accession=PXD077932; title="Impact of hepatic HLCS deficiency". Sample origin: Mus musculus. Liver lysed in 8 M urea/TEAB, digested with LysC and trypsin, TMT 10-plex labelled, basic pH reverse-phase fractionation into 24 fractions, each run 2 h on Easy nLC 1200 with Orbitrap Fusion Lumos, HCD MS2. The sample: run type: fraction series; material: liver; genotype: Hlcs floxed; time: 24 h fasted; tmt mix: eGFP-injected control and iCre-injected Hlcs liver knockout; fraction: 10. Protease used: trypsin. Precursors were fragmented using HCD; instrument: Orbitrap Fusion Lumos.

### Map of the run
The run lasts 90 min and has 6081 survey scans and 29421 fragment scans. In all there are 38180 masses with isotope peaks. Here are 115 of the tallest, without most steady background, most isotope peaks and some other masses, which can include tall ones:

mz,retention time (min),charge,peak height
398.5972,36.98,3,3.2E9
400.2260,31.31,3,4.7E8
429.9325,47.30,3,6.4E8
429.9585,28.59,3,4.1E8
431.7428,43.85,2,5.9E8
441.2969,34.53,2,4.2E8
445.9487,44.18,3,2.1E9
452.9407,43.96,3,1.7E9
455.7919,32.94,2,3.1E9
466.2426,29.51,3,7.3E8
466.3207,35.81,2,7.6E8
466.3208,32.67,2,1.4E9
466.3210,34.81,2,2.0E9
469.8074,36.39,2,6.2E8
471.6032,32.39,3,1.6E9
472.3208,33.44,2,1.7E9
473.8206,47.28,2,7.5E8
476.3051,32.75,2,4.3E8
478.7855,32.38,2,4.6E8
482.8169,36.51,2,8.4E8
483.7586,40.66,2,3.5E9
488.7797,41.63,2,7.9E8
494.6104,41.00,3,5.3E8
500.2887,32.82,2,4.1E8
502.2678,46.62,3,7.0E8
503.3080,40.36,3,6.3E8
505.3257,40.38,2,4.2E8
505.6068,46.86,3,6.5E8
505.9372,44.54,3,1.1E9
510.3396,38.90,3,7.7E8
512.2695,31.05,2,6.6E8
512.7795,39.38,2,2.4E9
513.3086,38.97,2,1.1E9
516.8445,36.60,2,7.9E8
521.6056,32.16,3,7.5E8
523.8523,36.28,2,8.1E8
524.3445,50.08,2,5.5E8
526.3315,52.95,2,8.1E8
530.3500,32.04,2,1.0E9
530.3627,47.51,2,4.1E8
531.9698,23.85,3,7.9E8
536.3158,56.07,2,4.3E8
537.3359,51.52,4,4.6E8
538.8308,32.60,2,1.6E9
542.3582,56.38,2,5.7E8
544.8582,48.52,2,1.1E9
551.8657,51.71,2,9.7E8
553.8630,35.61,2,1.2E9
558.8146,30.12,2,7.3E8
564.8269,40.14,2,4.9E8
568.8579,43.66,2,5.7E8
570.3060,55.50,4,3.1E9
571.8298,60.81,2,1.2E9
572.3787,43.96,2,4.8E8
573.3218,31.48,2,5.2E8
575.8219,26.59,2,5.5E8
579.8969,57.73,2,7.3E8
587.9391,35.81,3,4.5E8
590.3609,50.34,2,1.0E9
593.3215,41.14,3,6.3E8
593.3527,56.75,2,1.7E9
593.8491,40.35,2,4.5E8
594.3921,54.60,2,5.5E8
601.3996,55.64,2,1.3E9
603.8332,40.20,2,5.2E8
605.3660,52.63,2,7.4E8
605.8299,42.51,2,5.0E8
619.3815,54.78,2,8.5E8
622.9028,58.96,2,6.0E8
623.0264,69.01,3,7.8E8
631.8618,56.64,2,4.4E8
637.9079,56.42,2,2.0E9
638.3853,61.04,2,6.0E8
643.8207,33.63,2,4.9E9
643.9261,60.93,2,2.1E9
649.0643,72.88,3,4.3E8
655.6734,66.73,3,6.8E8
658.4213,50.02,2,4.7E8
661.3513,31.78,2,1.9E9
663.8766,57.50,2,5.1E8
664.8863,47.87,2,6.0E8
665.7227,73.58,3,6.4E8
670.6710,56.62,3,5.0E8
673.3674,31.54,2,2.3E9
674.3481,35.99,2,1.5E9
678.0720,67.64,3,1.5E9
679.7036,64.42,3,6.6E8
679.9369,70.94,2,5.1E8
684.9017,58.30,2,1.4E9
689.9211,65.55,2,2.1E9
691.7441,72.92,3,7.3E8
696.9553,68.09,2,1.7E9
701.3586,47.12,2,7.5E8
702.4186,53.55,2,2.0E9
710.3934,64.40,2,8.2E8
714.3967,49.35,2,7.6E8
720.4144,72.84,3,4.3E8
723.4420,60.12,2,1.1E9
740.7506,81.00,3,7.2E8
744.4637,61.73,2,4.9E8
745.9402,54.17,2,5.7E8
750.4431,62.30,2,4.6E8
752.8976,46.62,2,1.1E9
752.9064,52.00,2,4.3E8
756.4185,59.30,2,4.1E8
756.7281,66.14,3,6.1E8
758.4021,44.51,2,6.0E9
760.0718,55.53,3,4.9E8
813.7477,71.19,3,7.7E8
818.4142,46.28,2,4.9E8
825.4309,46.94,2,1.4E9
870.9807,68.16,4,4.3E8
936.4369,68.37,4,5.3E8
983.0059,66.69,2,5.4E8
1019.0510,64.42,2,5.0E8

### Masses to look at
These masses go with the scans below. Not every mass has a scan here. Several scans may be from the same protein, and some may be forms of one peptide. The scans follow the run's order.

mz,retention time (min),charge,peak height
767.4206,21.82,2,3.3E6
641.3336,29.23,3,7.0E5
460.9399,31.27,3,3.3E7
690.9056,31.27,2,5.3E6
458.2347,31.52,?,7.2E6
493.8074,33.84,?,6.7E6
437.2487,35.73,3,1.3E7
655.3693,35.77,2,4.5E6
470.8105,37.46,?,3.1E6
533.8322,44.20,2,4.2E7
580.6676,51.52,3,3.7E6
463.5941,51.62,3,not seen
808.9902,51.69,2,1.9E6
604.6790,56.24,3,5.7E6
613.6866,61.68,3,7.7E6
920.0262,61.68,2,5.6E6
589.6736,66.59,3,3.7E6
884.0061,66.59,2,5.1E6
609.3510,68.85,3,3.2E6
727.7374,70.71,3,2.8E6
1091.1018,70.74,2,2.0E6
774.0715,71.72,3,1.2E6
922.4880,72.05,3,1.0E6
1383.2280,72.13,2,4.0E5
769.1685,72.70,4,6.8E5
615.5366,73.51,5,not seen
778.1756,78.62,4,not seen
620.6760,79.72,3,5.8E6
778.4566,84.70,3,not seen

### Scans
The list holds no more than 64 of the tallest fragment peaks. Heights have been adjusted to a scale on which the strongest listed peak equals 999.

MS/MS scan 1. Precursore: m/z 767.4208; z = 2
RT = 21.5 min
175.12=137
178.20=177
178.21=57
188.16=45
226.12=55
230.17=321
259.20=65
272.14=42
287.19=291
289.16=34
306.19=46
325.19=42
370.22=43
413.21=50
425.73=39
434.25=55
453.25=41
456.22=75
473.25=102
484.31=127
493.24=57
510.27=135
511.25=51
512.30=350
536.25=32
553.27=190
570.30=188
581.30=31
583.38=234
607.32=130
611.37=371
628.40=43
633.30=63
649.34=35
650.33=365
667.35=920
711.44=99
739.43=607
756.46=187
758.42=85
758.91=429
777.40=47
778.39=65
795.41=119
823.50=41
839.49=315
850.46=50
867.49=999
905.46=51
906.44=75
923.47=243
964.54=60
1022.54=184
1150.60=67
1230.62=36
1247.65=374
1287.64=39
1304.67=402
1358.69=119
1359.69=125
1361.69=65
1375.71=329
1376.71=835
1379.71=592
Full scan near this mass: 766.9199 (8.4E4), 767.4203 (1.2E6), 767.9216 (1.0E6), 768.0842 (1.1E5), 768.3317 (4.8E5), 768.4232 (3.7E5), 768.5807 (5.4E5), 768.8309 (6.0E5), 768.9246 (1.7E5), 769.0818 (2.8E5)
Peak labels:
  175.12 y1 +R
  289.16 y2 +N
  473.25 y4 +PS
  570.30 y5 +P
  667.35 y6 +P
  795.41 y7 +Q
  923.47 y8 +Q
  1022.54 y9 +V
  1150.60 y10 +Q
  1247.65 y11 +P
  287.19 b1 +(+229.16)-G
  512.30 b3 +PQ
  611.37 b4 +V
  739.43 b5 +Q
  867.49 b6 +Q
  964.54 b7 +P
  272.14 y2-NH3
  456.22 y4-NH3
  553.27 y5-NH3
  649.34 y6-H2O
  650.33 y6-NH3
  777.40 y7-H2O
  778.39 y7-NH3
  905.46 y8-H2O
  906.44 y8-NH3
  1230.62 y11-NH3
  850.46 b6-NH3
  259.20 a1
  484.31 a3
  583.38 a4
  711.44 a5
  839.49 a6
  758.42 precursor-H2O++
  758.91 precursor-NH3++
  226.12 internal PQ
  325.19 internal PQV
  453.25 internal PQVQ
  493.24 internal PPPSN
  581.30 internal PQVQQ
  230.17 tag ion
Likeliest peptide: (+229.16)-GPQVQQPPPSNR
Reliability: 99%
Also possible: none close

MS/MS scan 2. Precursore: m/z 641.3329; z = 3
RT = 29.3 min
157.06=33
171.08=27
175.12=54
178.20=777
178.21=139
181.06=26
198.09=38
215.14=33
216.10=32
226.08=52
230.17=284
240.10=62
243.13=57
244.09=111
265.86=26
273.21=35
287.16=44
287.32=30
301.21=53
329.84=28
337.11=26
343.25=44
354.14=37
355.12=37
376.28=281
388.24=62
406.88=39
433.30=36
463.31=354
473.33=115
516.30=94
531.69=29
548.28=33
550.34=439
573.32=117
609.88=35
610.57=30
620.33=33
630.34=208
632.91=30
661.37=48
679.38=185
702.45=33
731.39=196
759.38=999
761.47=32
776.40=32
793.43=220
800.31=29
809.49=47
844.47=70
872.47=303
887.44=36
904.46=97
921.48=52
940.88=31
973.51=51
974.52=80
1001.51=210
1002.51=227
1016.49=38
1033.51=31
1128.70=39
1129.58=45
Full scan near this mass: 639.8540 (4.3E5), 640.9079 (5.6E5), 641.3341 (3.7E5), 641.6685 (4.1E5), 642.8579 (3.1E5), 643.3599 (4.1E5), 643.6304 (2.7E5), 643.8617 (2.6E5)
Peak labels:
  376.28 y1 +K(+229.16)
  463.31 y2 +S
  550.34 y3 +S
  679.38 y4 +E
  793.43 y5 +N
  921.48 y6 +Q
  301.21 b1 +(+229.16)-A
  388.24 b2 +S
  516.30 b3 +Q
  573.32 b4 +G
  630.34 b5 +G
  759.38 b6 +E
  872.47 b7 +L
  1001.51 b8 +E
  1129.58 b9 +Q
  661.37 y4-H2O
  776.40 y5-NH3
  904.46 y6-NH3
  1033.51 y7-NH3
  273.21 a1
  731.39 a6
  844.47 a7
  973.51 a8
  198.09 internal SQ-H2O
  215.14 internal EL-CO
  216.10 internal SQ
  226.08 internal NE-H2O
  243.13 internal EL
  244.09 internal NE
  230.17 tag ion
  1002.51 b8 isotope
Likeliest peptide: (+229.16)-ASQGGELEQNESSK(+229.16)
Reliability: 99%
Also possible: none close

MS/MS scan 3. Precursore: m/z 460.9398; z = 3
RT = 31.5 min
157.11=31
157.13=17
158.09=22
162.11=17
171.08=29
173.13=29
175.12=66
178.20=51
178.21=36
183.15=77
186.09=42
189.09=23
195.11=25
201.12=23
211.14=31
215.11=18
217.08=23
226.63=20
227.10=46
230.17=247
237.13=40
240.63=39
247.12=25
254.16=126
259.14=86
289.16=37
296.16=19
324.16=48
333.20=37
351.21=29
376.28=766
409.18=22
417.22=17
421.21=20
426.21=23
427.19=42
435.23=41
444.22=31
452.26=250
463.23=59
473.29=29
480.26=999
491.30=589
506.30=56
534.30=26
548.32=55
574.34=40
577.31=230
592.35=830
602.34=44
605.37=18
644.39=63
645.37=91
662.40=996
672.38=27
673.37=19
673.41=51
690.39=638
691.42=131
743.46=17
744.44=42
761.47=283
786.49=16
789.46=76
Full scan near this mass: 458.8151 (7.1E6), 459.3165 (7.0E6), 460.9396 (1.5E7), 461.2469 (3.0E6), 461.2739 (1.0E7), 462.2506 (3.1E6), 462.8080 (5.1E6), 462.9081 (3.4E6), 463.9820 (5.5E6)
Peak labels:
  376.28 y1 +K(+229.16)
  491.30 y2 +D
  592.35 y3 +T
  691.42 y4 +V
  254.16 b2 +RP
  351.21 b3 +P
  480.26 b4 +E
  240.63 b4++
  577.31 b5 +P
  289.16 b5++
  690.39 b6 +L
  789.46 b7 +V
  473.29 y2-H2O
  574.34 y3-H2O
  673.41 y4-H2O
  786.49 y5-H2O
  237.13 b2-NH3
  333.20 b3-H2O
  463.23 b4-NH3
  672.38 b6-H2O
  673.37 b6-NH3
  452.26 a4
  662.40 a6
  761.47 a7
  173.13 internal VT-CO
  183.15 internal PL-CO
  189.09 internal TD-CO
  195.11 internal PP
  201.12 internal VT
  211.14 internal PL
  217.08 internal TD
  227.10 internal PE
  324.16 internal PPE
  421.21 internal PPEP
  534.30 internal PPEPL
  230.17 tag ion
Likeliest peptide: RPPEPLVTDK(+229.16)
Reliability: 99%
Also possible: none close

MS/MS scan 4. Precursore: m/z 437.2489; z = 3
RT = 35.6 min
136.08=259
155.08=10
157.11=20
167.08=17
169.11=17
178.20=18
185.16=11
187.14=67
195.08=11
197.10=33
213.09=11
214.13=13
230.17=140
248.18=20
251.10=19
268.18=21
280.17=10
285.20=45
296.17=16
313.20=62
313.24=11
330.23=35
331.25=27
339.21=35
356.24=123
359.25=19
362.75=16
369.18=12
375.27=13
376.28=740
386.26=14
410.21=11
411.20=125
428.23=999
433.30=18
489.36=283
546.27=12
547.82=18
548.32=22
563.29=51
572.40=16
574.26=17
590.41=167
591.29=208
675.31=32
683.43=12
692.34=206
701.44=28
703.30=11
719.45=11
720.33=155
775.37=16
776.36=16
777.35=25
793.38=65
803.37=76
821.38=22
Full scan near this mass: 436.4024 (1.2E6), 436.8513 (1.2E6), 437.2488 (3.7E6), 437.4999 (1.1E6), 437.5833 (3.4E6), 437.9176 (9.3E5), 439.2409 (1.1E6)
Peak labels:
  376.28 y1 +K(+229.16)
  489.36 y2 +L
  590.41 y3 +T
  719.45 y4 +E
  214.13 b2 +RG
  313.20 b3 +V
  428.23 b4 +D
  591.29 b5 +Y
  720.33 b6 +E
  821.38 b7 +T
  359.25 y1-NH3
  572.40 y3-H2O
  701.44 y4-H2O
  197.10 b2-NH3
  296.17 b3-NH3
  410.21 b4-H2O
  574.26 b5-NH3
  703.30 b6-NH3
  803.37 b7-H2O
  285.20 a3
  563.29 a5
  692.34 a6
  793.38 a7
  136.08 imm Y
  230.17 tag ion
Likeliest peptide: RGVDYETLK(+229.16)
Reliability: 99%
Also possible: none close

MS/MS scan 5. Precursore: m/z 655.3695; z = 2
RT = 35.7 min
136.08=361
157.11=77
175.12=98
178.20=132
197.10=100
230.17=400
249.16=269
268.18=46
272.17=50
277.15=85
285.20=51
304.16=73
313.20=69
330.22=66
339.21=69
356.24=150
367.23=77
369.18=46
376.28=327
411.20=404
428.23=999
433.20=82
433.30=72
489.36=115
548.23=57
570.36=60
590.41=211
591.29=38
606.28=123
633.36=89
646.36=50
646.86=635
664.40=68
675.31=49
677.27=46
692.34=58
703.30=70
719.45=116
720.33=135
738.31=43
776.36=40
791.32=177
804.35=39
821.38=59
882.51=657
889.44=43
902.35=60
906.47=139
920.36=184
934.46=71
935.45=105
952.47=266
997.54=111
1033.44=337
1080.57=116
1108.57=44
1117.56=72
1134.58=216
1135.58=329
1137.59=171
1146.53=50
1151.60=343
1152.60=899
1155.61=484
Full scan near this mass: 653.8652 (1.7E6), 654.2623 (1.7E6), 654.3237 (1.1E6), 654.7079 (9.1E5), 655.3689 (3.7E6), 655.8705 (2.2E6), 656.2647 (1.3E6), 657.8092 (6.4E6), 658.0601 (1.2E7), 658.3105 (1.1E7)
The same neutral mass as scan 4, in a different charge state and at about the same time. Recurring here: scan 4's b4, b5, b6, b7, y1, y2, y3 and y4.
Peak labels:
  376.28 y1 +K(+229.16)
  489.36 y2 +L
  590.41 y3 +T
  719.45 y4 +E
  882.51 y5 +Y
  997.54 y6 +D
  313.20 b3 +RGV
  428.23 b4 +D
  591.29 b5 +Y
  720.33 b6 +E
  821.38 b7 +T
  934.46 b8 +L
  197.10 b2-NH3
  703.30 b6-NH3
  804.35 b7-NH3
  285.20 a3
  692.34 a6
  906.47 a8
  646.36 precursor-H2O++
  646.86 precursor-NH3++
  136.08 imm Y
  230.17 tag ion
Likeliest peptide: RGVDYETLK(+229.16)
Reliability: 99%
Also possible: none close

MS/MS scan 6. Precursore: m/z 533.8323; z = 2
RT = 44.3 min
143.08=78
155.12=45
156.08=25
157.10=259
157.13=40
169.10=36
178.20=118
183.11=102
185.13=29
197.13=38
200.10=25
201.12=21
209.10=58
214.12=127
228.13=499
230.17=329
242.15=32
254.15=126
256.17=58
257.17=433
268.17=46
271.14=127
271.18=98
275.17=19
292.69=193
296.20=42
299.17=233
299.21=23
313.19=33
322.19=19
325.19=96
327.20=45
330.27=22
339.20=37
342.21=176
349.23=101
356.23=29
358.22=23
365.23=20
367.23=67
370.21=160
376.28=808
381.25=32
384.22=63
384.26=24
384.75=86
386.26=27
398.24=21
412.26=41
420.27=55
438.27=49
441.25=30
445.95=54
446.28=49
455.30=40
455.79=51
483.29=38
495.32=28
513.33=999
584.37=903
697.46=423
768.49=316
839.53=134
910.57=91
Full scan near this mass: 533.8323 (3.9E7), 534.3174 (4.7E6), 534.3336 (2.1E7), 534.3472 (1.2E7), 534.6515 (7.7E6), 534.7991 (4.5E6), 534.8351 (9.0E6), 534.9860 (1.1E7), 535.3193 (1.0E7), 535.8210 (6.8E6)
Peak labels:
  376.28 y1 +K(+229.16)
  513.33 y2 +H
  584.37 y3 +A
  697.46 y4 +L
  349.23 y4++
  242.15 b2 +QL
  370.21 b3 +Q
  483.29 b4 +L
  495.32 y2-H2O
  342.21 a3
  455.30 a4
  157.13 internal LA-CO
  185.13 internal LA
  209.10 internal AH
  313.19 internal QLA
  322.19 internal LAH
  230.17 tag ion
Likeliest peptide: QLQLAHK(+229.16)
Reliability: 45%
Also possible: QLQLHAK(+229.16) 20%
The peaks leave doubt about the order of one residue pair.

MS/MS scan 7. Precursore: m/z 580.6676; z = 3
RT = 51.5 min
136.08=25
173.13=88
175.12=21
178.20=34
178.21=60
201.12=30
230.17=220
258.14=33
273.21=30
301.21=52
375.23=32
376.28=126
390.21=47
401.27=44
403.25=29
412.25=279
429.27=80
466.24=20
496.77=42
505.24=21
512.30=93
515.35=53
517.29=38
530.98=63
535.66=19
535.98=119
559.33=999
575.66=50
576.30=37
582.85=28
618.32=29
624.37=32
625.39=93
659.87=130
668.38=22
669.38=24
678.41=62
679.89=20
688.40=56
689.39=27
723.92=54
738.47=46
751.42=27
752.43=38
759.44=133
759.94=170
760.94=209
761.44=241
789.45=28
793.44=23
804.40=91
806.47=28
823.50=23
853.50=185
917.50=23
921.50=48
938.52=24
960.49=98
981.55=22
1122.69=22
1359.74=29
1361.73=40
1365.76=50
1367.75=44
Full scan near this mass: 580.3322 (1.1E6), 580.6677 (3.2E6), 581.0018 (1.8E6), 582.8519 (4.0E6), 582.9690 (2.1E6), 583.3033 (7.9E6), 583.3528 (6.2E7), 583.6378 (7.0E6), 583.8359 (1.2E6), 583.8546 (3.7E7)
Peak labels:
  376.28 y1 +K(+229.16)
  823.50 y4 +QYR
  412.25 y4++
  938.52 y5 +D
  582.85 y7++ +LL
  301.21 b1 +(+229.16)-A
  429.27 b2 +Q
  576.30 b3 +M(+15.99)
  689.39 b4 +L
  917.50 b6 +LD
  515.35 y2-NH3
  678.41 y3-NH3
  806.47 y4-NH3
  921.50 y5-NH3
  512.30 b3-CH4SO
  625.39 b4-CH4SO
  738.47 b5-CH4SO
  853.50 b6-CH4SO
  981.55 b7-CH4SO
  273.21 a1
  401.27 a2
  559.33 precursor-CH4SO+++
  136.08 imm Y
  230.17 tag ion
Likeliest peptide: (+229.16)-AQM(+15.99)LLDQYRK(+229.16)
Reliability: 99%
Also possible: none close

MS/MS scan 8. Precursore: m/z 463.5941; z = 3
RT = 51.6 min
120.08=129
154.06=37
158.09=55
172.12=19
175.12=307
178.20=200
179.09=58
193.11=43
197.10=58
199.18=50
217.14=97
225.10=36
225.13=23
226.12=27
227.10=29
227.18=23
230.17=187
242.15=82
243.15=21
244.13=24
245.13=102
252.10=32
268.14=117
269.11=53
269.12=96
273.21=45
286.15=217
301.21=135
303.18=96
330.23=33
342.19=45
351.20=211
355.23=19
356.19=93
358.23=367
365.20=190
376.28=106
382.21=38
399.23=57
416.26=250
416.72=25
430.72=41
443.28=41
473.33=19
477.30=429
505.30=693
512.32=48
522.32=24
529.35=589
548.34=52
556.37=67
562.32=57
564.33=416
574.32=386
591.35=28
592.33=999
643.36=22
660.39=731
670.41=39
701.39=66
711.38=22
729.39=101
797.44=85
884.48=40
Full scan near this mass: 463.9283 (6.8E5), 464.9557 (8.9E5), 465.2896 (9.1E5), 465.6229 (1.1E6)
Peak labels:
  175.12 y1 +R
  303.18 y2 +Q
  416.26 y3 +I
  529.35 y4 +L
  660.39 y5 +M
  797.44 y6 +H
  884.48 y7 +S
  301.21 b1 +(+229.16)-A
  358.23 b2 +G
  505.30 b3 +F
  592.33 b4 +S
  729.39 b5 +H
  365.20 b5++
  430.72 b6++ +M
  158.09 y1-NH3
  286.15 y2-NH3
  512.32 y4-NH3
  643.36 y5-NH3
  574.32 b4-H2O
  711.38 b5-H2O
  356.19 b5-H2O++
  273.21 a1
  330.23 a2
  477.30 a3
  564.33 a4
  701.39 a5
  197.10 internal SH-CO
  199.18 internal LI-CO
  217.14 internal ML-CO
  225.10 internal SH
  227.18 internal LI
  242.15 internal IQ
  245.13 internal ML
  269.11 internal HM
  355.23 internal LIQ
  120.08 imm F
  230.17 tag ion
Likeliest peptide: (+229.16)-AGFSHMLIQR
Reliability: 99%
Also possible: none close

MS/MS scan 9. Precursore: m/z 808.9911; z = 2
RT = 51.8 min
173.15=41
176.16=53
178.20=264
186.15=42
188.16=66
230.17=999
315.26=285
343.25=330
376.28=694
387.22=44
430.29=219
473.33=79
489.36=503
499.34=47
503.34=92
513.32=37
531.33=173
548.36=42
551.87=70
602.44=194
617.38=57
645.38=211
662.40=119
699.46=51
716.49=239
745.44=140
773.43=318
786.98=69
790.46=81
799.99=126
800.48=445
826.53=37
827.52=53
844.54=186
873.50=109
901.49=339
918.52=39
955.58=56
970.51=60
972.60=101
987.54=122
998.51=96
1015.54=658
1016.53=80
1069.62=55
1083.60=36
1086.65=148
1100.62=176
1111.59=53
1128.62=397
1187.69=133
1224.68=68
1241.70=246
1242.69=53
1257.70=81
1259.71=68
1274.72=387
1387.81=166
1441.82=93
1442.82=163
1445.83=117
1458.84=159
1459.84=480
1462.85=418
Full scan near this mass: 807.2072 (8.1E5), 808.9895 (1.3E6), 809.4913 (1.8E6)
Peak labels:
  376.28 y1 +K(+229.16)
  489.36 y2 +L
  602.44 y3 +I
  716.49 y4 +N
  844.54 y5 +Q
  972.60 y6 +Q
  1086.65 y7 +N
  1187.69 y8 +T
  1274.72 y9 +S
  343.25 b1 +(+229.16)-L
  430.29 b2 +S
  531.33 b3 +T
  645.38 b4 +N
  773.43 b5 +Q
  901.49 b6 +Q
  1015.54 b7 +N
  1128.62 b8 +I
  1241.70 b9 +L
  699.46 y4-NH3
  827.52 y5-NH3
  955.58 y6-NH3
  1069.62 y7-NH3
  1257.70 y9-NH3
  513.32 b3-H2O
  998.51 b7-NH3
  1111.59 b8-NH3
  1224.68 b9-NH3
  315.26 a1
  503.34 a3
  617.38 a4
  745.44 a5
  873.50 a6
  987.54 a7
  1100.62 a8
  799.99 precursor-H2O++
  800.48 precursor-NH3++
  230.17 tag ion
Likeliest peptide: (+229.16)-LSTNQQNILK(+229.16)
Reliability: 99%
Also possible: none close

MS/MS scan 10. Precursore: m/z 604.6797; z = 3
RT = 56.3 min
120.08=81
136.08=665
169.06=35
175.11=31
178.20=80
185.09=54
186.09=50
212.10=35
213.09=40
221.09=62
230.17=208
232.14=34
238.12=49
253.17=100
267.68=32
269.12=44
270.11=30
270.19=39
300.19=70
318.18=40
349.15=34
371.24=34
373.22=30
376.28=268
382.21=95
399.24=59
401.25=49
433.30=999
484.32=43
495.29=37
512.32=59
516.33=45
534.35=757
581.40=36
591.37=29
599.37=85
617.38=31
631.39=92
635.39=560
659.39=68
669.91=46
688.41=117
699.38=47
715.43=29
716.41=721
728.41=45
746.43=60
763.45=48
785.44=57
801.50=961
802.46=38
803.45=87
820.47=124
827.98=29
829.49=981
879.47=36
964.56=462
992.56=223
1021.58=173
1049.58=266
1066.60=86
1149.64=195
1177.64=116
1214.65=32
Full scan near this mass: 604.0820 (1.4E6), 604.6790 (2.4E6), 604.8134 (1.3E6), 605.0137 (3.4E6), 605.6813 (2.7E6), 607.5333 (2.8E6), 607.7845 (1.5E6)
Peak labels:
  376.28 y1 +K(+229.16)
  433.30 y2 +G
  534.35 y3 +T
  267.68 y3++
  635.39 y4 +T
  763.45 y5 +Q
  820.47 y6 +G
  270.19 b2 +LR
  399.24 b3 +E
  512.32 b4 +I
  659.39 b5 +F
  716.41 b6 +G
  829.49 b7 +L
  992.56 b8 +Y
  1049.58 b9 +G
  1177.64 b10 +Q
  516.33 y3-H2O
  617.38 y4-H2O
  746.43 y5-NH3
  373.22 y5-H2O++
  802.46 y6-H2O
  803.45 y6-NH3
  253.17 b2-NH3
  382.21 b3-NH3
  495.29 b4-NH3
  699.38 b6-NH3
  371.24 a3
  484.32 a4
  631.39 a5
  688.41 a6
  801.50 a7
  964.56 a8
  1021.58 a9
  1149.64 a10
  186.09 internal GQ
  221.09 internal YG
  318.18 internal IFG
  349.15 internal YGQ
  120.08 imm F
  136.08 imm Y
  230.17 tag ion
Likeliest peptide: LREIFGLYGQTTGK(+229.16)
Reliability: 99%
Also possible: none close

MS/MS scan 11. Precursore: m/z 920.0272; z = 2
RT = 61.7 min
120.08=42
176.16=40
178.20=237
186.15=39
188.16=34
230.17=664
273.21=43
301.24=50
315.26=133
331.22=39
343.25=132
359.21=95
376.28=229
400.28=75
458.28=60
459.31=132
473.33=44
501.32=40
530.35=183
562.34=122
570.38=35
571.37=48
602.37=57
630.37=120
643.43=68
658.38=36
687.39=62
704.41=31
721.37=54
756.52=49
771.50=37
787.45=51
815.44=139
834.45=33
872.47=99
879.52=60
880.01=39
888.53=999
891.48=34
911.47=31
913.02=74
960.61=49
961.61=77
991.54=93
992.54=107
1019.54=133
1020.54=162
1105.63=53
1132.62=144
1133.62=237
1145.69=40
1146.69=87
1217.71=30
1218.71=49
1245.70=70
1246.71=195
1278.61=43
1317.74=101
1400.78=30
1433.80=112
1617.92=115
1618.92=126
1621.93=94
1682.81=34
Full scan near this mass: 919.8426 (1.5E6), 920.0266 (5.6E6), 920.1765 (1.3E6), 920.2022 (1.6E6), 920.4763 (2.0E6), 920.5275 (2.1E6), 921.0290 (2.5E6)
Peak labels:
  376.28 y1 +K(+229.16)
  343.25 b1 +(+229.16)-I
  400.28 b2 +G
  501.32 b3 +T
  630.37 b4 +E
  687.39 b5 +G
  815.44 b6 +Q
  872.47 b7 +G
  1019.54 b8 +F
  1132.62 b9 +L
  1245.70 b10 +I
  459.31 y2-CH4SO
  530.35 y3-CH4SO
  643.43 y4-CH4SO
  756.52 y5-CH4SO
  960.61 y7-CH4SO
  1145.69 y9-CH4SO
  315.26 a1
  473.33 a3
  602.37 a4
  787.45 a6
  991.54 a8
  1217.71 a10
  120.08 imm F
  230.17 tag ion
  992.54 a8 isotope
  1020.54 b8 isotope
Likeliest peptide: (+229.16)-IGTEGQGFLIAM(+15.99)K(+229.16)
Reliability: 99%
Also possible: none close

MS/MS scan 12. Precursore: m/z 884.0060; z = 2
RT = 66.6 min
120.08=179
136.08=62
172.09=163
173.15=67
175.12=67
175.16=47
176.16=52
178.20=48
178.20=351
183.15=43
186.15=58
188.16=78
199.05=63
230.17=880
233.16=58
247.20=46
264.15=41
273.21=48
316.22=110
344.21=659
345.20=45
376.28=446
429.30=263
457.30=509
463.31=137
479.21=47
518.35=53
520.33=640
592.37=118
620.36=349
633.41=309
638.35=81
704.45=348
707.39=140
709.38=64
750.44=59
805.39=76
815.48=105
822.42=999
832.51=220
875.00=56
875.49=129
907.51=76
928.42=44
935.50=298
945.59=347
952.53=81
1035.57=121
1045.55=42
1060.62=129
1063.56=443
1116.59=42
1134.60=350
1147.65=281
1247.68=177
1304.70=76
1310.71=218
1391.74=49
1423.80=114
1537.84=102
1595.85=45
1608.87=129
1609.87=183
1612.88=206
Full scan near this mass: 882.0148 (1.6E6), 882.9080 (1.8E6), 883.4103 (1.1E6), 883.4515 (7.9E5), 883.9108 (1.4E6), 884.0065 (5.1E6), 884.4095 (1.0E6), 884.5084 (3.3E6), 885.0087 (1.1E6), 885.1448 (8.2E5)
Peak labels:
  376.28 y1 +K(+229.16)
  463.31 y2 +S
  520.33 y3 +G
  633.41 y4 +L
  704.45 y5 +A
  832.51 y6 +Q
  945.59 y7 +L
  1060.62 y8 +D
  1147.65 y9 +S
  1310.71 y10 +Y
  1423.80 y11 +L
  344.21 b1 +(+229.16)-N
  457.30 b2 +L
  620.36 b3 +Y
  707.39 b4 +S
  822.42 b5 +D
  935.50 b6 +L
  1063.56 b7 +Q
  1134.60 b8 +A
  1247.68 b9 +L
  1304.70 b10 +G
  1391.74 b11 +S
  815.48 y6-NH3
  805.39 b5-NH3
  1045.55 b7-H2O
  1116.59 b8-H2O
  316.22 a1
  429.30 a2
  592.37 a3
  907.51 a6
  1035.57 a7
  875.00 precursor-H2O++
  875.49 precursor-NH3++
  479.21 internal LYSD
  136.08 imm Y
  230.17 tag ion
Likeliest peptide: (+229.16)-NLYSDLQALGSK(+229.16)
Reliability: 99%
Also possible: none close

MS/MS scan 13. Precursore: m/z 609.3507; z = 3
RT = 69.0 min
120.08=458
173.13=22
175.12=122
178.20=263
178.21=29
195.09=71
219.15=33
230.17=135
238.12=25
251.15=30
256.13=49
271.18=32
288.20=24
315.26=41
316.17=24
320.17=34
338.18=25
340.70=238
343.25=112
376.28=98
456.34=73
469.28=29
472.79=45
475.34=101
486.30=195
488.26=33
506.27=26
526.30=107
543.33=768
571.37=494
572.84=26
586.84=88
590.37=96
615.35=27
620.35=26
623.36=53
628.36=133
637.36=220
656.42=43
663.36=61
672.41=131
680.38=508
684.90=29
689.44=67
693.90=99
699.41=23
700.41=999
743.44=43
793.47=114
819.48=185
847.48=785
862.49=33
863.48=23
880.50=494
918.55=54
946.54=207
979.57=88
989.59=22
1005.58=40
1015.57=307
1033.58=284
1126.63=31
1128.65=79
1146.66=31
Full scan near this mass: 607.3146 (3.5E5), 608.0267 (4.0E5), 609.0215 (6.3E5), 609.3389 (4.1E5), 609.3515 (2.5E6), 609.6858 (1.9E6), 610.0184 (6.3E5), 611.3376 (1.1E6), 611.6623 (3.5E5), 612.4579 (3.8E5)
Peak labels:
  175.12 y1 +R
  288.20 y2 +L
  486.30 y4 +PT
  543.33 y5 +G
  680.38 y6 +H
  340.70 y6++
  793.47 y7 +L
  880.50 y8 +S
  979.57 y9 +V
  1126.63 y10 +F
  343.25 b1 +(+229.16)-L
  456.34 b2 +L
  571.37 b3 +D
  700.41 b4 +E
  847.48 b5 +F
  946.54 b6 +V
  1033.58 b7 +S
  1146.66 b8 +L
  271.18 y2-NH3
  469.28 y4-NH3
  526.30 y5-NH3
  663.36 y6-NH3
  862.49 y8-H2O
  863.48 y8-NH3
  1015.57 b7-H2O
  1128.65 b8-H2O
  315.26 a1
  672.41 a4
  819.48 a5
  918.55 a6
  1005.58 a7
  195.09 internal HG
  238.12 internal GPT-H2O
  251.15 internal LH
  256.13 internal GPT
  320.17 internal SLH-H2O
  338.18 internal SLH
  120.08 imm F
  230.17 tag ion
Likeliest peptide: (+229.16)-LLDEFVSLHGPTLR
Reliability: 99%
Also possible: none close

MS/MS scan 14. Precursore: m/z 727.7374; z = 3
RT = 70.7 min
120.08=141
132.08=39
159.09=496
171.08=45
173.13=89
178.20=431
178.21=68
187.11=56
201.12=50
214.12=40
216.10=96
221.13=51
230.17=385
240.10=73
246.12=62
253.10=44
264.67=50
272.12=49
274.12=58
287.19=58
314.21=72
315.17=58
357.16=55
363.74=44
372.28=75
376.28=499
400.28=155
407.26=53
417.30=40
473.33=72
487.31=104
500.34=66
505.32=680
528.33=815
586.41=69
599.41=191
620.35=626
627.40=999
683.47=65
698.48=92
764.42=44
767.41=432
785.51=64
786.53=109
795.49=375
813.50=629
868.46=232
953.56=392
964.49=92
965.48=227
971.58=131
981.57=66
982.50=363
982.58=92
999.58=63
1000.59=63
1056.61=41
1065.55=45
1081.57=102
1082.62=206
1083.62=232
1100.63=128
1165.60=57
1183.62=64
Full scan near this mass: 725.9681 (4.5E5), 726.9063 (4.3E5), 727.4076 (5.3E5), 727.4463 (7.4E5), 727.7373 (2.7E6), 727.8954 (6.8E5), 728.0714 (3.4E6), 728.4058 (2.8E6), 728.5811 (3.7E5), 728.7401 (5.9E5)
Peak labels:
  376.28 y1 +K(+229.16)
  505.32 y2 +E
  620.35 y3 +D
  767.41 y4 +F
  868.46 y5 +T
  982.50 y6 +N
  1081.57 y7 +V
  287.19 b1 +(+229.16)-G
  400.28 b2 +I
  528.33 b3 +Q
  627.40 b4 +V
  813.50 b6 +VS
  999.58 b7 +W
  1100.63 b8 +T
  487.31 y2-H2O
  964.49 y6-H2O
  965.48 y6-NH3
  1165.60 y8-NH3
  795.49 b6-H2O
  981.57 b7-H2O
  1082.62 b8-H2O
  372.28 a2
  500.34 a3
  599.41 a4
  785.51 a6
  173.13 internal TV-CO
  187.11 internal VS
  201.12 internal TV
  214.12 internal VN
  216.10 internal NT
  246.12 internal SW-CO
  274.12 internal SW
  315.17 internal TVN
  120.08 imm F
  159.09 imm W
  230.17 tag ion
  1000.59 b7 isotope
  1083.62 b8-H2O isotope
Likeliest peptide: (+229.16)-GIQVVSWTVNTFDEK(+229.16)
Reliability: 99%
Also possible: none close

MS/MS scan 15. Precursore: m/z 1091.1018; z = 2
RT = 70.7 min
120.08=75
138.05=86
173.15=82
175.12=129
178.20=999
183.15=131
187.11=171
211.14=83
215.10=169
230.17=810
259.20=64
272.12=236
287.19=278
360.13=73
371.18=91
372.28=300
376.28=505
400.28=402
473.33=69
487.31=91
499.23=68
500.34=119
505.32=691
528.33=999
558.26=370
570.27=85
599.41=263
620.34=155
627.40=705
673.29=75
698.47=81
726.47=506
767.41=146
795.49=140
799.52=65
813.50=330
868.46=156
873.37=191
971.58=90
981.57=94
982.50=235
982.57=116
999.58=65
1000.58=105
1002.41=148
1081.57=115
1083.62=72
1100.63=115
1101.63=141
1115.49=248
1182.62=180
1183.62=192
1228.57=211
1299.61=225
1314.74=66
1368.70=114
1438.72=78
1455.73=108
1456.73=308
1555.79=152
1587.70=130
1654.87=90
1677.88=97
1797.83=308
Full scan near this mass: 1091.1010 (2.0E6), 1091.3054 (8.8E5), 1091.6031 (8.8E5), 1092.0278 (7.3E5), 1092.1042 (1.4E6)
Same neutral mass as scan 14, at another charge and at about the same time. Recurring here: scan 14's b8, y1, y2, y3, y4, y5, y6 and y7.
Peak labels:
  376.28 y1 +K(+229.16)
  505.32 y2 +E
  620.34 y3 +D
  767.41 y4 +F
  868.46 y5 +T
  982.50 y6 +N
  1081.57 y7 +V
  1182.62 y8 +T
  1368.70 y9 +W
  1455.73 y10 +S
  287.19 b1 +(+229.16)-G
  400.28 b2 +I
  528.33 b3 +Q
  627.40 b4 +V
  726.47 b5 +V
  813.50 b6 +S
  999.58 b7 +W
  1100.63 b8 +T
  487.31 y2-H2O
  1438.72 y10-NH3
  795.49 b6-H2O
  981.57 b7-H2O
  259.20 a1
  372.28 a2
  500.34 a3
  599.41 a4
  698.47 a5
  971.58 a7
  187.11 internal VS
  120.08 imm F
  230.17 tag ion
  982.57 b7-H2O isotope
  1101.63 b8 isotope
  1183.62 y8 isotope
Likeliest peptide: (+229.16)-GIQVVSWTVNTFDEK(+229.16)
Reliability: 99%
Also possible: none close

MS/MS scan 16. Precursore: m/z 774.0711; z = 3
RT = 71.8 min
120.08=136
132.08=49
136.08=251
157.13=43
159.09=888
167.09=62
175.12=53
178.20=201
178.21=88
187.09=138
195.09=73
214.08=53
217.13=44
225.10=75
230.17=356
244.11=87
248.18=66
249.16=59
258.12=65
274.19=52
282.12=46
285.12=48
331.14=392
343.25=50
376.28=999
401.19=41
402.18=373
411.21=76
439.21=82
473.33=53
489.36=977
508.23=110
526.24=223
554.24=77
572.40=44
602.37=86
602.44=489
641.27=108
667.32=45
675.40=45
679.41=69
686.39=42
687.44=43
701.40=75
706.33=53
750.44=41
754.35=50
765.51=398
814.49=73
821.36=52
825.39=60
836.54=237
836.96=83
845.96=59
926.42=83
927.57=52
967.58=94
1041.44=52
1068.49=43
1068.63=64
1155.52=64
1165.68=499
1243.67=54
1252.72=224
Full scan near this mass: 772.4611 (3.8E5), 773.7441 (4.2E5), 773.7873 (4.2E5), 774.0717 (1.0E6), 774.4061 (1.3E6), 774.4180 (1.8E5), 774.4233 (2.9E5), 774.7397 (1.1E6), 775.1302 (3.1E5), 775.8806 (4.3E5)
Peak labels:
  376.28 y1 +K(+229.16)
  489.36 y2 +L
  602.44 y3 +L
  765.51 y4 +Y
  836.54 y5 +A
  967.58 y6 +M
  1068.63 y7 +T
  1165.68 y8 +P
  1252.72 y9 +S
  845.96 y13++
  331.14 b3 +SGW
  402.18 b4 +A
  1068.49 b10
  1155.52 b11 +S
  686.39 y10-H2O++
  836.96 y13-H2O++
  167.09 internal GH-CO
  195.09 internal GH
  225.10 internal HS
  244.11 internal GW
  258.12 internal WA
  282.12 internal GHS
  401.19 internal PTMA
  439.21 internal PFGH
  526.24 internal PFGHS
  120.08 imm F
  136.08 imm Y
  159.09 imm W
  230.17 tag ion
Likeliest peptide: SGWAIDPFGHSPTMAYLLK(+229.16)
Reliability: 99%
Also possible: none close

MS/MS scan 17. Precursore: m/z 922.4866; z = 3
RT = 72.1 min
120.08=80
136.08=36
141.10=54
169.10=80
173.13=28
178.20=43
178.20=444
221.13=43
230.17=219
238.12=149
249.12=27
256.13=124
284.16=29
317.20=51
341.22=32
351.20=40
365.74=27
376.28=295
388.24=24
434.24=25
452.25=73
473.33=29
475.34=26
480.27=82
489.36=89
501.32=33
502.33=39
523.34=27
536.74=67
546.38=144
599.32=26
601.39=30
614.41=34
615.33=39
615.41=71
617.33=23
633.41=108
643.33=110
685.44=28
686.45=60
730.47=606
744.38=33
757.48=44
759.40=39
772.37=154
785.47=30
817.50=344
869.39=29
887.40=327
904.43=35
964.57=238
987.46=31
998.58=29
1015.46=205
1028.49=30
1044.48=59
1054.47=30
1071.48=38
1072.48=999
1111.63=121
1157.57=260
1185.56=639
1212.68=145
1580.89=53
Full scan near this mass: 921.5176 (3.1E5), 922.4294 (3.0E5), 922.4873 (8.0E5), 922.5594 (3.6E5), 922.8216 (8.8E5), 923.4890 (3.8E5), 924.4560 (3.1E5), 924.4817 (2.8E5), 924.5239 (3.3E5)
Peak labels:
  376.28 y1 +K(+229.16)
  489.36 y2 +L
  546.38 y3 +G
  633.41 y4 +S
  730.47 y5 +P
  365.74 y5++
  817.50 y6 +S
  964.57 y7 +F
  1111.63 y8 +F
  1212.68 y9 +T
  1580.89 y13
  317.20 b1 +(+229.16)-S
  480.27 b2 +Y
  643.33 b3 +Y
  772.37 b4 +E
  887.40 b5 +D
  1015.46 b6 +Q
  1072.48 b7 +G
  1185.56 b8 +I
  615.41 y4-H2O
  869.39 b5-H2O
  1054.47 b7-H2O
  615.33 a3
  744.38 a4
  987.46 a6
  1044.48 a7
  1157.57 a8
  141.10 internal PA-CO
  169.10 internal PA
  221.13 internal TF-CO
  238.12 internal PAS-H2O
  249.12 internal TF
  256.13 internal PAS
  617.33 internal PASITF
  120.08 imm F
  136.08 imm Y
  230.17 tag ion
Likeliest peptide: (+229.16)-SYYEDQGIPASITFFSPSGLK(+229.16)
Reliability: 99%
Also possible: none close

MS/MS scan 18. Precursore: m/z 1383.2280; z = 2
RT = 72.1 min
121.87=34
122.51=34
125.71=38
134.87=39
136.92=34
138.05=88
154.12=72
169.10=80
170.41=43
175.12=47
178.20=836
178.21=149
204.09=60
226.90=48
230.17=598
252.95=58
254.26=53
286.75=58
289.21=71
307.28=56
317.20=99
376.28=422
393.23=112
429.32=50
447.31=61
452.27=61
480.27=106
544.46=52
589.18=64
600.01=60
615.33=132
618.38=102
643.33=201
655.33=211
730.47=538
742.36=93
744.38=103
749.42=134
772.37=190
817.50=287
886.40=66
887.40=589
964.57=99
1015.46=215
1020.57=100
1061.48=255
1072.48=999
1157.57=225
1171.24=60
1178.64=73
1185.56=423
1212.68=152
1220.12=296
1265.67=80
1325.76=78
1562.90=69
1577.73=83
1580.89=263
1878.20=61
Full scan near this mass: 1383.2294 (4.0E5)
Same neutral mass as scan 17, in a different charge state and at about the same time. The peaks in common include scan 17's b7, b8, y1, y5, y6, y7, y9 and y13.
Peak labels:
  376.28 y1 +K(+229.16)
  730.47 y5
  817.50 y6 +S
  964.57 y7 +F
  1212.68 y9 +TF
  1325.76 y10 +I
  1580.89 y13 +PAS
  317.20 b1 +(+229.16)-S
  480.27 b2 +Y
  643.33 b3 +Y
  772.37 b4 +E
  887.40 b5 +D
  1015.46 b6 +Q
  1072.48 b7 +G
  1185.56 b8 +I
  289.21 a1
  452.27 a2
  615.33 a3
  744.38 a4
  1157.57 a8
  169.10 internal PA
  230.17 tag ion
Likeliest peptide: (+229.16)-SYYEDQGIPASITFFSPSGLK(+229.16)
Reliability: 99%
Also possible: none close

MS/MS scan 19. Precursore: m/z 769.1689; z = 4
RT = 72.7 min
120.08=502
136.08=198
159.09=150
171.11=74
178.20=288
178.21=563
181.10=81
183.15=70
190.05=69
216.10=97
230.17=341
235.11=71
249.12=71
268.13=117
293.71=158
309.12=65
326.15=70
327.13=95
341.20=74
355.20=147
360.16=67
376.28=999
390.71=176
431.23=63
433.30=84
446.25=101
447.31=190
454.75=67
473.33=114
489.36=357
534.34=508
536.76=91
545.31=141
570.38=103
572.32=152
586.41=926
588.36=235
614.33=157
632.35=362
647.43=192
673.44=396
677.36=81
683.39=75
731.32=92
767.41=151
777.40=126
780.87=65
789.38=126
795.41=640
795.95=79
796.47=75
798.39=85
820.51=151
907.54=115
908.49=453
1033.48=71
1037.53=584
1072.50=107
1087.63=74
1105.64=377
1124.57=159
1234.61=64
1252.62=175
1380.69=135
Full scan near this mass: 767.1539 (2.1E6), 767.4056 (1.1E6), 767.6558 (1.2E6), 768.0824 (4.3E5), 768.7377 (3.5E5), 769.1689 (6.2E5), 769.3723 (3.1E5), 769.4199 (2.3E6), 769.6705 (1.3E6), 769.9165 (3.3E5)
Peak labels:
  376.28 y1 +K(+229.16)
  489.36 y2 +L
  586.41 y3 +P
  293.71 y3++
  673.44 y4 +S
  820.51 y5 +F
  907.54 y6 +S
  1105.64 y8 +PT
  446.25 b2 +(+229.16)-ES
  545.31 b3 +V
  632.35 b4 +S
  795.41 b5 +Y
  908.49 b6 +L
  1037.53 b7 +E
  1124.57 b8 +S
  1252.62 b9 +Q
  1380.69 b10 +Q
  1087.63 y8-H2O
  614.33 b4-H2O
  777.40 b5-H2O
  1234.61 b9-H2O
  767.41 a5
  216.10 internal SQ
  235.11 internal SF
  249.12 internal TF
  120.08 imm F
  136.08 imm Y
  230.17 tag ion
Likeliest peptide: (+229.16)-ESVSYLESQQNTFLIPTSFSPLK(+229.16)
Reliability: 99%
Also possible: none close

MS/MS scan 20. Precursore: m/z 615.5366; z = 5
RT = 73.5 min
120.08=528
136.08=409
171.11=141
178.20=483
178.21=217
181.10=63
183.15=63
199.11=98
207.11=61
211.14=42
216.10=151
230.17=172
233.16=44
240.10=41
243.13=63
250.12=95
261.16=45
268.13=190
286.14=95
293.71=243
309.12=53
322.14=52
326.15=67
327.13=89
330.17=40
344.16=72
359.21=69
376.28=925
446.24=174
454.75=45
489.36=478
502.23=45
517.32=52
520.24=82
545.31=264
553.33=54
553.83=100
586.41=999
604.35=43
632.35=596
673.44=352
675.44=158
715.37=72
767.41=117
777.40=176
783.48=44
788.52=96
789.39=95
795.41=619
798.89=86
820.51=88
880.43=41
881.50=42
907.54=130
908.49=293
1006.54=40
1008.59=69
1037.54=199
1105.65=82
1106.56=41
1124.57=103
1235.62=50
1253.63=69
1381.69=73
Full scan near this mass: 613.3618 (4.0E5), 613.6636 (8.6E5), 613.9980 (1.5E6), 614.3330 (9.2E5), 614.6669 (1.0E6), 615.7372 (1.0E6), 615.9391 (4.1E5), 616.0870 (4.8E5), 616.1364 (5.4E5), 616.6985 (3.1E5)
Same neutral mass as scan 19, at another charge. Recurring here: scan 19's y1, y2, y3, y3++, y4, y5, y6 and y8.
Peak labels:
  376.28 y1 +K(+229.16)
  489.36 y2 +L
  586.41 y3 +P
  293.71 y3++
  673.44 y4 +S
  820.51 y5 +F
  907.54 y6 +S
  1008.59 y7 +T
  1105.65 y8 +P
  553.33 y8++
  359.21 b1 +(+229.16)-E
  446.24 b2 +S
  545.31 b3 +V
  632.35 b4 +S
  795.41 b5 +Y
  908.49 b6 +L
  1037.54 b7 +E
  1124.57 b8 +S
  777.40 b5-H2O
  1106.56 b8-H2O
  517.32 a3
  604.35 a4
  767.41 a5
  171.11 internal PT-CO
  181.10 internal PT-H2O
  183.15 internal IP-CO
  199.11 internal PT
  211.14 internal IP
  216.10 internal SQ
  233.16 internal FL-CO
  243.13 internal LE
  261.16 internal FL
  268.13 internal PTS-H2O
  286.14 internal PTS
  322.14 internal SFS
  326.15 internal SQQ-H2O
  330.17 internal LES
  344.16 internal SQQ
  520.24 internal PTSFS
  120.08 imm F
  136.08 imm Y
  230.17 tag ion
Likeliest peptide: (+229.16)-ESVSYLESQQNTFLIPTSFSPLK(+229.16)
Reliability: 99%
Also possible: none close

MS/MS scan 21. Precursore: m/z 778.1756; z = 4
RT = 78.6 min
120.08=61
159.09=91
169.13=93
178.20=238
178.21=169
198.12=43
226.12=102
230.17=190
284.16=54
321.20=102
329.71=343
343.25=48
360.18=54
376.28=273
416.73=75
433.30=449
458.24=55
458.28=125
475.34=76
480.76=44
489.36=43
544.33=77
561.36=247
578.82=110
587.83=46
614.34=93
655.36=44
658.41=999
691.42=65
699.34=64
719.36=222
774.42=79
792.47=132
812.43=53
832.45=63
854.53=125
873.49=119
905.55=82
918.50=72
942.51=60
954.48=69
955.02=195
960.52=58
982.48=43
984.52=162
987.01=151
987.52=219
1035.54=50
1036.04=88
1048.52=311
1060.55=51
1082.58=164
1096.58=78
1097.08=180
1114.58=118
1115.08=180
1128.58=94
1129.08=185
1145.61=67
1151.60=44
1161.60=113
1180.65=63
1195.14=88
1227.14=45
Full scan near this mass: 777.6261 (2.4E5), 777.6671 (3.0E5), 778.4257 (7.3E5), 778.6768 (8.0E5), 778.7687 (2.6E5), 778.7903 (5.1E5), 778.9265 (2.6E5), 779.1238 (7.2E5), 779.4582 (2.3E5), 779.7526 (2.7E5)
Peak labels:
  376.28 y1 +K(+229.16)
  433.30 y2 +G
  561.36 y3 +Q
  658.41 y4 +P
  329.71 y4++
  854.53 y6 +PV
  918.50 y14++
  343.25 b1 +(+229.16)-I
  458.28 b2 +D
  719.36 b4 +M(+15.99)N
  832.45 b5 +L
  1048.52 b7 +TD
  1161.60 b8 +L
  987.01 b15++
  1035.54 b16++ +P
  1128.58 b17++ +W
  544.33 y3-NH3
  321.20 y4-NH3++
  655.36 b4-CH4SO
  984.52 b7-CH4SO
  198.12 internal PQ-CO
  226.12 internal PQ
  159.09 imm W
  230.17 tag ion
  987.52 b15++ isotope
  1036.04 b16++ isotope
  1129.08 b17++ isotope
Likeliest peptide: (+229.16)-IDM(+15.99)NLTDLLGELQRDPWPVPQGK(+229.16)
Reliability: 99%
Also possible: none close

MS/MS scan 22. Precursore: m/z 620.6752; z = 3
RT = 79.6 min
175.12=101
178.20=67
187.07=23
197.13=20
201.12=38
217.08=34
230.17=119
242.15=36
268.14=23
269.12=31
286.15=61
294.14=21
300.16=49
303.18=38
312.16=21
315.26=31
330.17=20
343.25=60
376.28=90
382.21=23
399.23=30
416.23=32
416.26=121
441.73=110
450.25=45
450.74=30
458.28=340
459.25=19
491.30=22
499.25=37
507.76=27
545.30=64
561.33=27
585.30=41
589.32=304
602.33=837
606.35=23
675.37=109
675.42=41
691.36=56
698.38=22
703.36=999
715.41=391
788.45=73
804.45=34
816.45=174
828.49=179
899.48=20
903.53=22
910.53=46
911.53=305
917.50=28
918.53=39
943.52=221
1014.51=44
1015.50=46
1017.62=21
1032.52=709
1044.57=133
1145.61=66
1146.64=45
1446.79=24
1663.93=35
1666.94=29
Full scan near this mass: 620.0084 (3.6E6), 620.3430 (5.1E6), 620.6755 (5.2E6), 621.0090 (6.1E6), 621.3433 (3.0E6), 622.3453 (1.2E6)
Peak labels:
  175.12 y1 +R
  303.18 y2 +Q
  416.26 y3 +L
  545.30 y4 +E
  602.33 y5 +G
  715.41 y6 +L
  828.49 y7 +L
  943.52 y8 +D
  1044.57 y9 +T
  343.25 b1 +(+229.16)-I
  458.28 b2 +D
  589.32 b3 +M
  703.36 b4 +N
  816.45 b5 +L
  917.50 b6 +T
  1032.52 b7 +D
  1145.61 b8 +L
  286.15 y2-NH3
  399.23 y3-NH3
  585.30 y5-NH3
  698.38 y6-NH3
  899.48 b6-H2O
  1014.51 b7-H2O
  1015.50 b7-NH3
  315.26 a1
  561.33 a3
  675.37 a4
  788.45 a5
  187.07 internal GE
  217.08 internal TD
  242.15 internal LQ
  300.16 internal LGE
  312.16 internal LTD-H2O
  330.17 internal LTD
  230.17 tag ion
Likeliest peptide: (+229.16)-IDMNLTDLLGELQR
Reliability: 99%
Also possible: none close

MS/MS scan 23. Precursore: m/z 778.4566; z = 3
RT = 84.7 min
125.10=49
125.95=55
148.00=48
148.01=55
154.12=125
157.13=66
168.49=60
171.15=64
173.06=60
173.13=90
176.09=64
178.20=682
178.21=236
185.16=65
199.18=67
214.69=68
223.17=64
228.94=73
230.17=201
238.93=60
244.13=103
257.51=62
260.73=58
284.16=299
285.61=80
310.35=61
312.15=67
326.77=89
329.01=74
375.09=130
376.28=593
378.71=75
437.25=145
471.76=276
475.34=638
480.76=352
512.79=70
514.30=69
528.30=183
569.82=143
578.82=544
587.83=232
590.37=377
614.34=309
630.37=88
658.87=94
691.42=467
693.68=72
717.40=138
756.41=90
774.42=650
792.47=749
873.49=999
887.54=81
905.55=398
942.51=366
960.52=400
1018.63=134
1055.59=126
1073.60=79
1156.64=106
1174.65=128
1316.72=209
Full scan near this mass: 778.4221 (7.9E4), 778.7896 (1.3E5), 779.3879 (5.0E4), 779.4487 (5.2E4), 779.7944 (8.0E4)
Peak labels: nothing assigned
Likeliest peptide: no reliable match

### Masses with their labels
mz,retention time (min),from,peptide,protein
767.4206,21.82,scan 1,(+229.16)-GPQVQQPPPSNR,Sec23a
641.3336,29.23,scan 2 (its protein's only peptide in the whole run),(+229.16)-ASQGGELEQNESSK(+229.16),Secisbp2 (rests on one peptide)
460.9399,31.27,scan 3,RPPEPLVTDK(+229.16),Retsat
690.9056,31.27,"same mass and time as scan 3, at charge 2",RPPEPLVTDK(+229.16),Retsat
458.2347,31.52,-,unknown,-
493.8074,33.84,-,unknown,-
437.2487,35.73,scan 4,RGVDYETLK(+229.16),Retsat
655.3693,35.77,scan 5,RGVDYETLK(+229.16),Retsat
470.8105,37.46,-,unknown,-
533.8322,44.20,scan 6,QLQLAHK(+229.16) (only a guess),-
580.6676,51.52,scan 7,(+229.16)-AQM(+15.99)LLDQYRK(+229.16),Man2a1
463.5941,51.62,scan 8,(+229.16)-AGFSHMLIQR,Man2a1
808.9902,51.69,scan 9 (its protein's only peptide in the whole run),(+229.16)-LSTNQQNILK(+229.16),Tmem33 (rests on one peptide)
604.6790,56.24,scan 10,LREIFGLYGQTTGK(+229.16),Sar1a
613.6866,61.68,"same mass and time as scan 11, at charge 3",(+229.16)-IGTEGQGFLIAM(+15.99)K(+229.16),Acad8
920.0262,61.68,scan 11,(+229.16)-IGTEGQGFLIAM(+15.99)K(+229.16),Acad8
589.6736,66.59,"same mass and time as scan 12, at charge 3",(+229.16)-NLYSDLQALGSK(+229.16),Retsat
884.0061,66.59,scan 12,(+229.16)-NLYSDLQALGSK(+229.16),Retsat
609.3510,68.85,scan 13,(+229.16)-LLDEFVSLHGPTLR,Ttll12
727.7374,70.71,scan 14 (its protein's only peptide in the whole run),(+229.16)-GIQVVSWTVNTFDEK(+229.16),Gde1 (rests on one peptide)
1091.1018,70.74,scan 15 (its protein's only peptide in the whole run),(+229.16)-GIQVVSWTVNTFDEK(+229.16),Gde1 (rests on one peptide)
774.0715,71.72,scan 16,SGWAIDPFGHSPTMAYLLK(+229.16),Man2a1
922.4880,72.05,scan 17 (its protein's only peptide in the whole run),(+229.16)-SYYEDQGIPASITFFSPSGLK(+229.16),Uros (rests on one peptide)
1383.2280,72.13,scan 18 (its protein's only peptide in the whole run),(+229.16)-SYYEDQGIPASITFFSPSGLK(+229.16),Uros (rests on one peptide)
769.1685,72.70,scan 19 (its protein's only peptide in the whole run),(+229.16)-ESVSYLESQQNTFLIPTSFSPLK(+229.16),Nipsnap3b (rests on one peptide)
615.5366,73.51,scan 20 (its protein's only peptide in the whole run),(+229.16)-ESVSYLESQQNTFLIPTSFSPLK(+229.16),Nipsnap3b (rests on one peptide)
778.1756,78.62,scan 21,(+229.16)-IDM(+15.99)NLTDLLGELQRDPWPVPQGK(+229.16),Sec23a
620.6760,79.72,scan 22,(+229.16)-IDMNLTDLLGELQR,Sec23a (or a close relative)
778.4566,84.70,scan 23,unknown,-

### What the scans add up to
- Scans 1, 21 and 22: 3 peptides of Protein transport protein Sec23A (Sec23a, Q01405). These scans cover residues 217-228 and 236-258 of its 765 residues. 1 of the peptides could also come from a close relative.
- Scans 3, 4, 5 and 12: 3 peptides of All-trans-retinol 13,14-reductase (Retsat, Q64FW2). These scans cover residues 38-47, 481-489 and 590-601 of its 609 residues.
- Scans 7, 8 and 16: 3 peptides of Alpha-mannosidase 2 (Man2a1, P27046). These scans cover residues 283-301, 303-312 and 399-408 of its 1150 residues.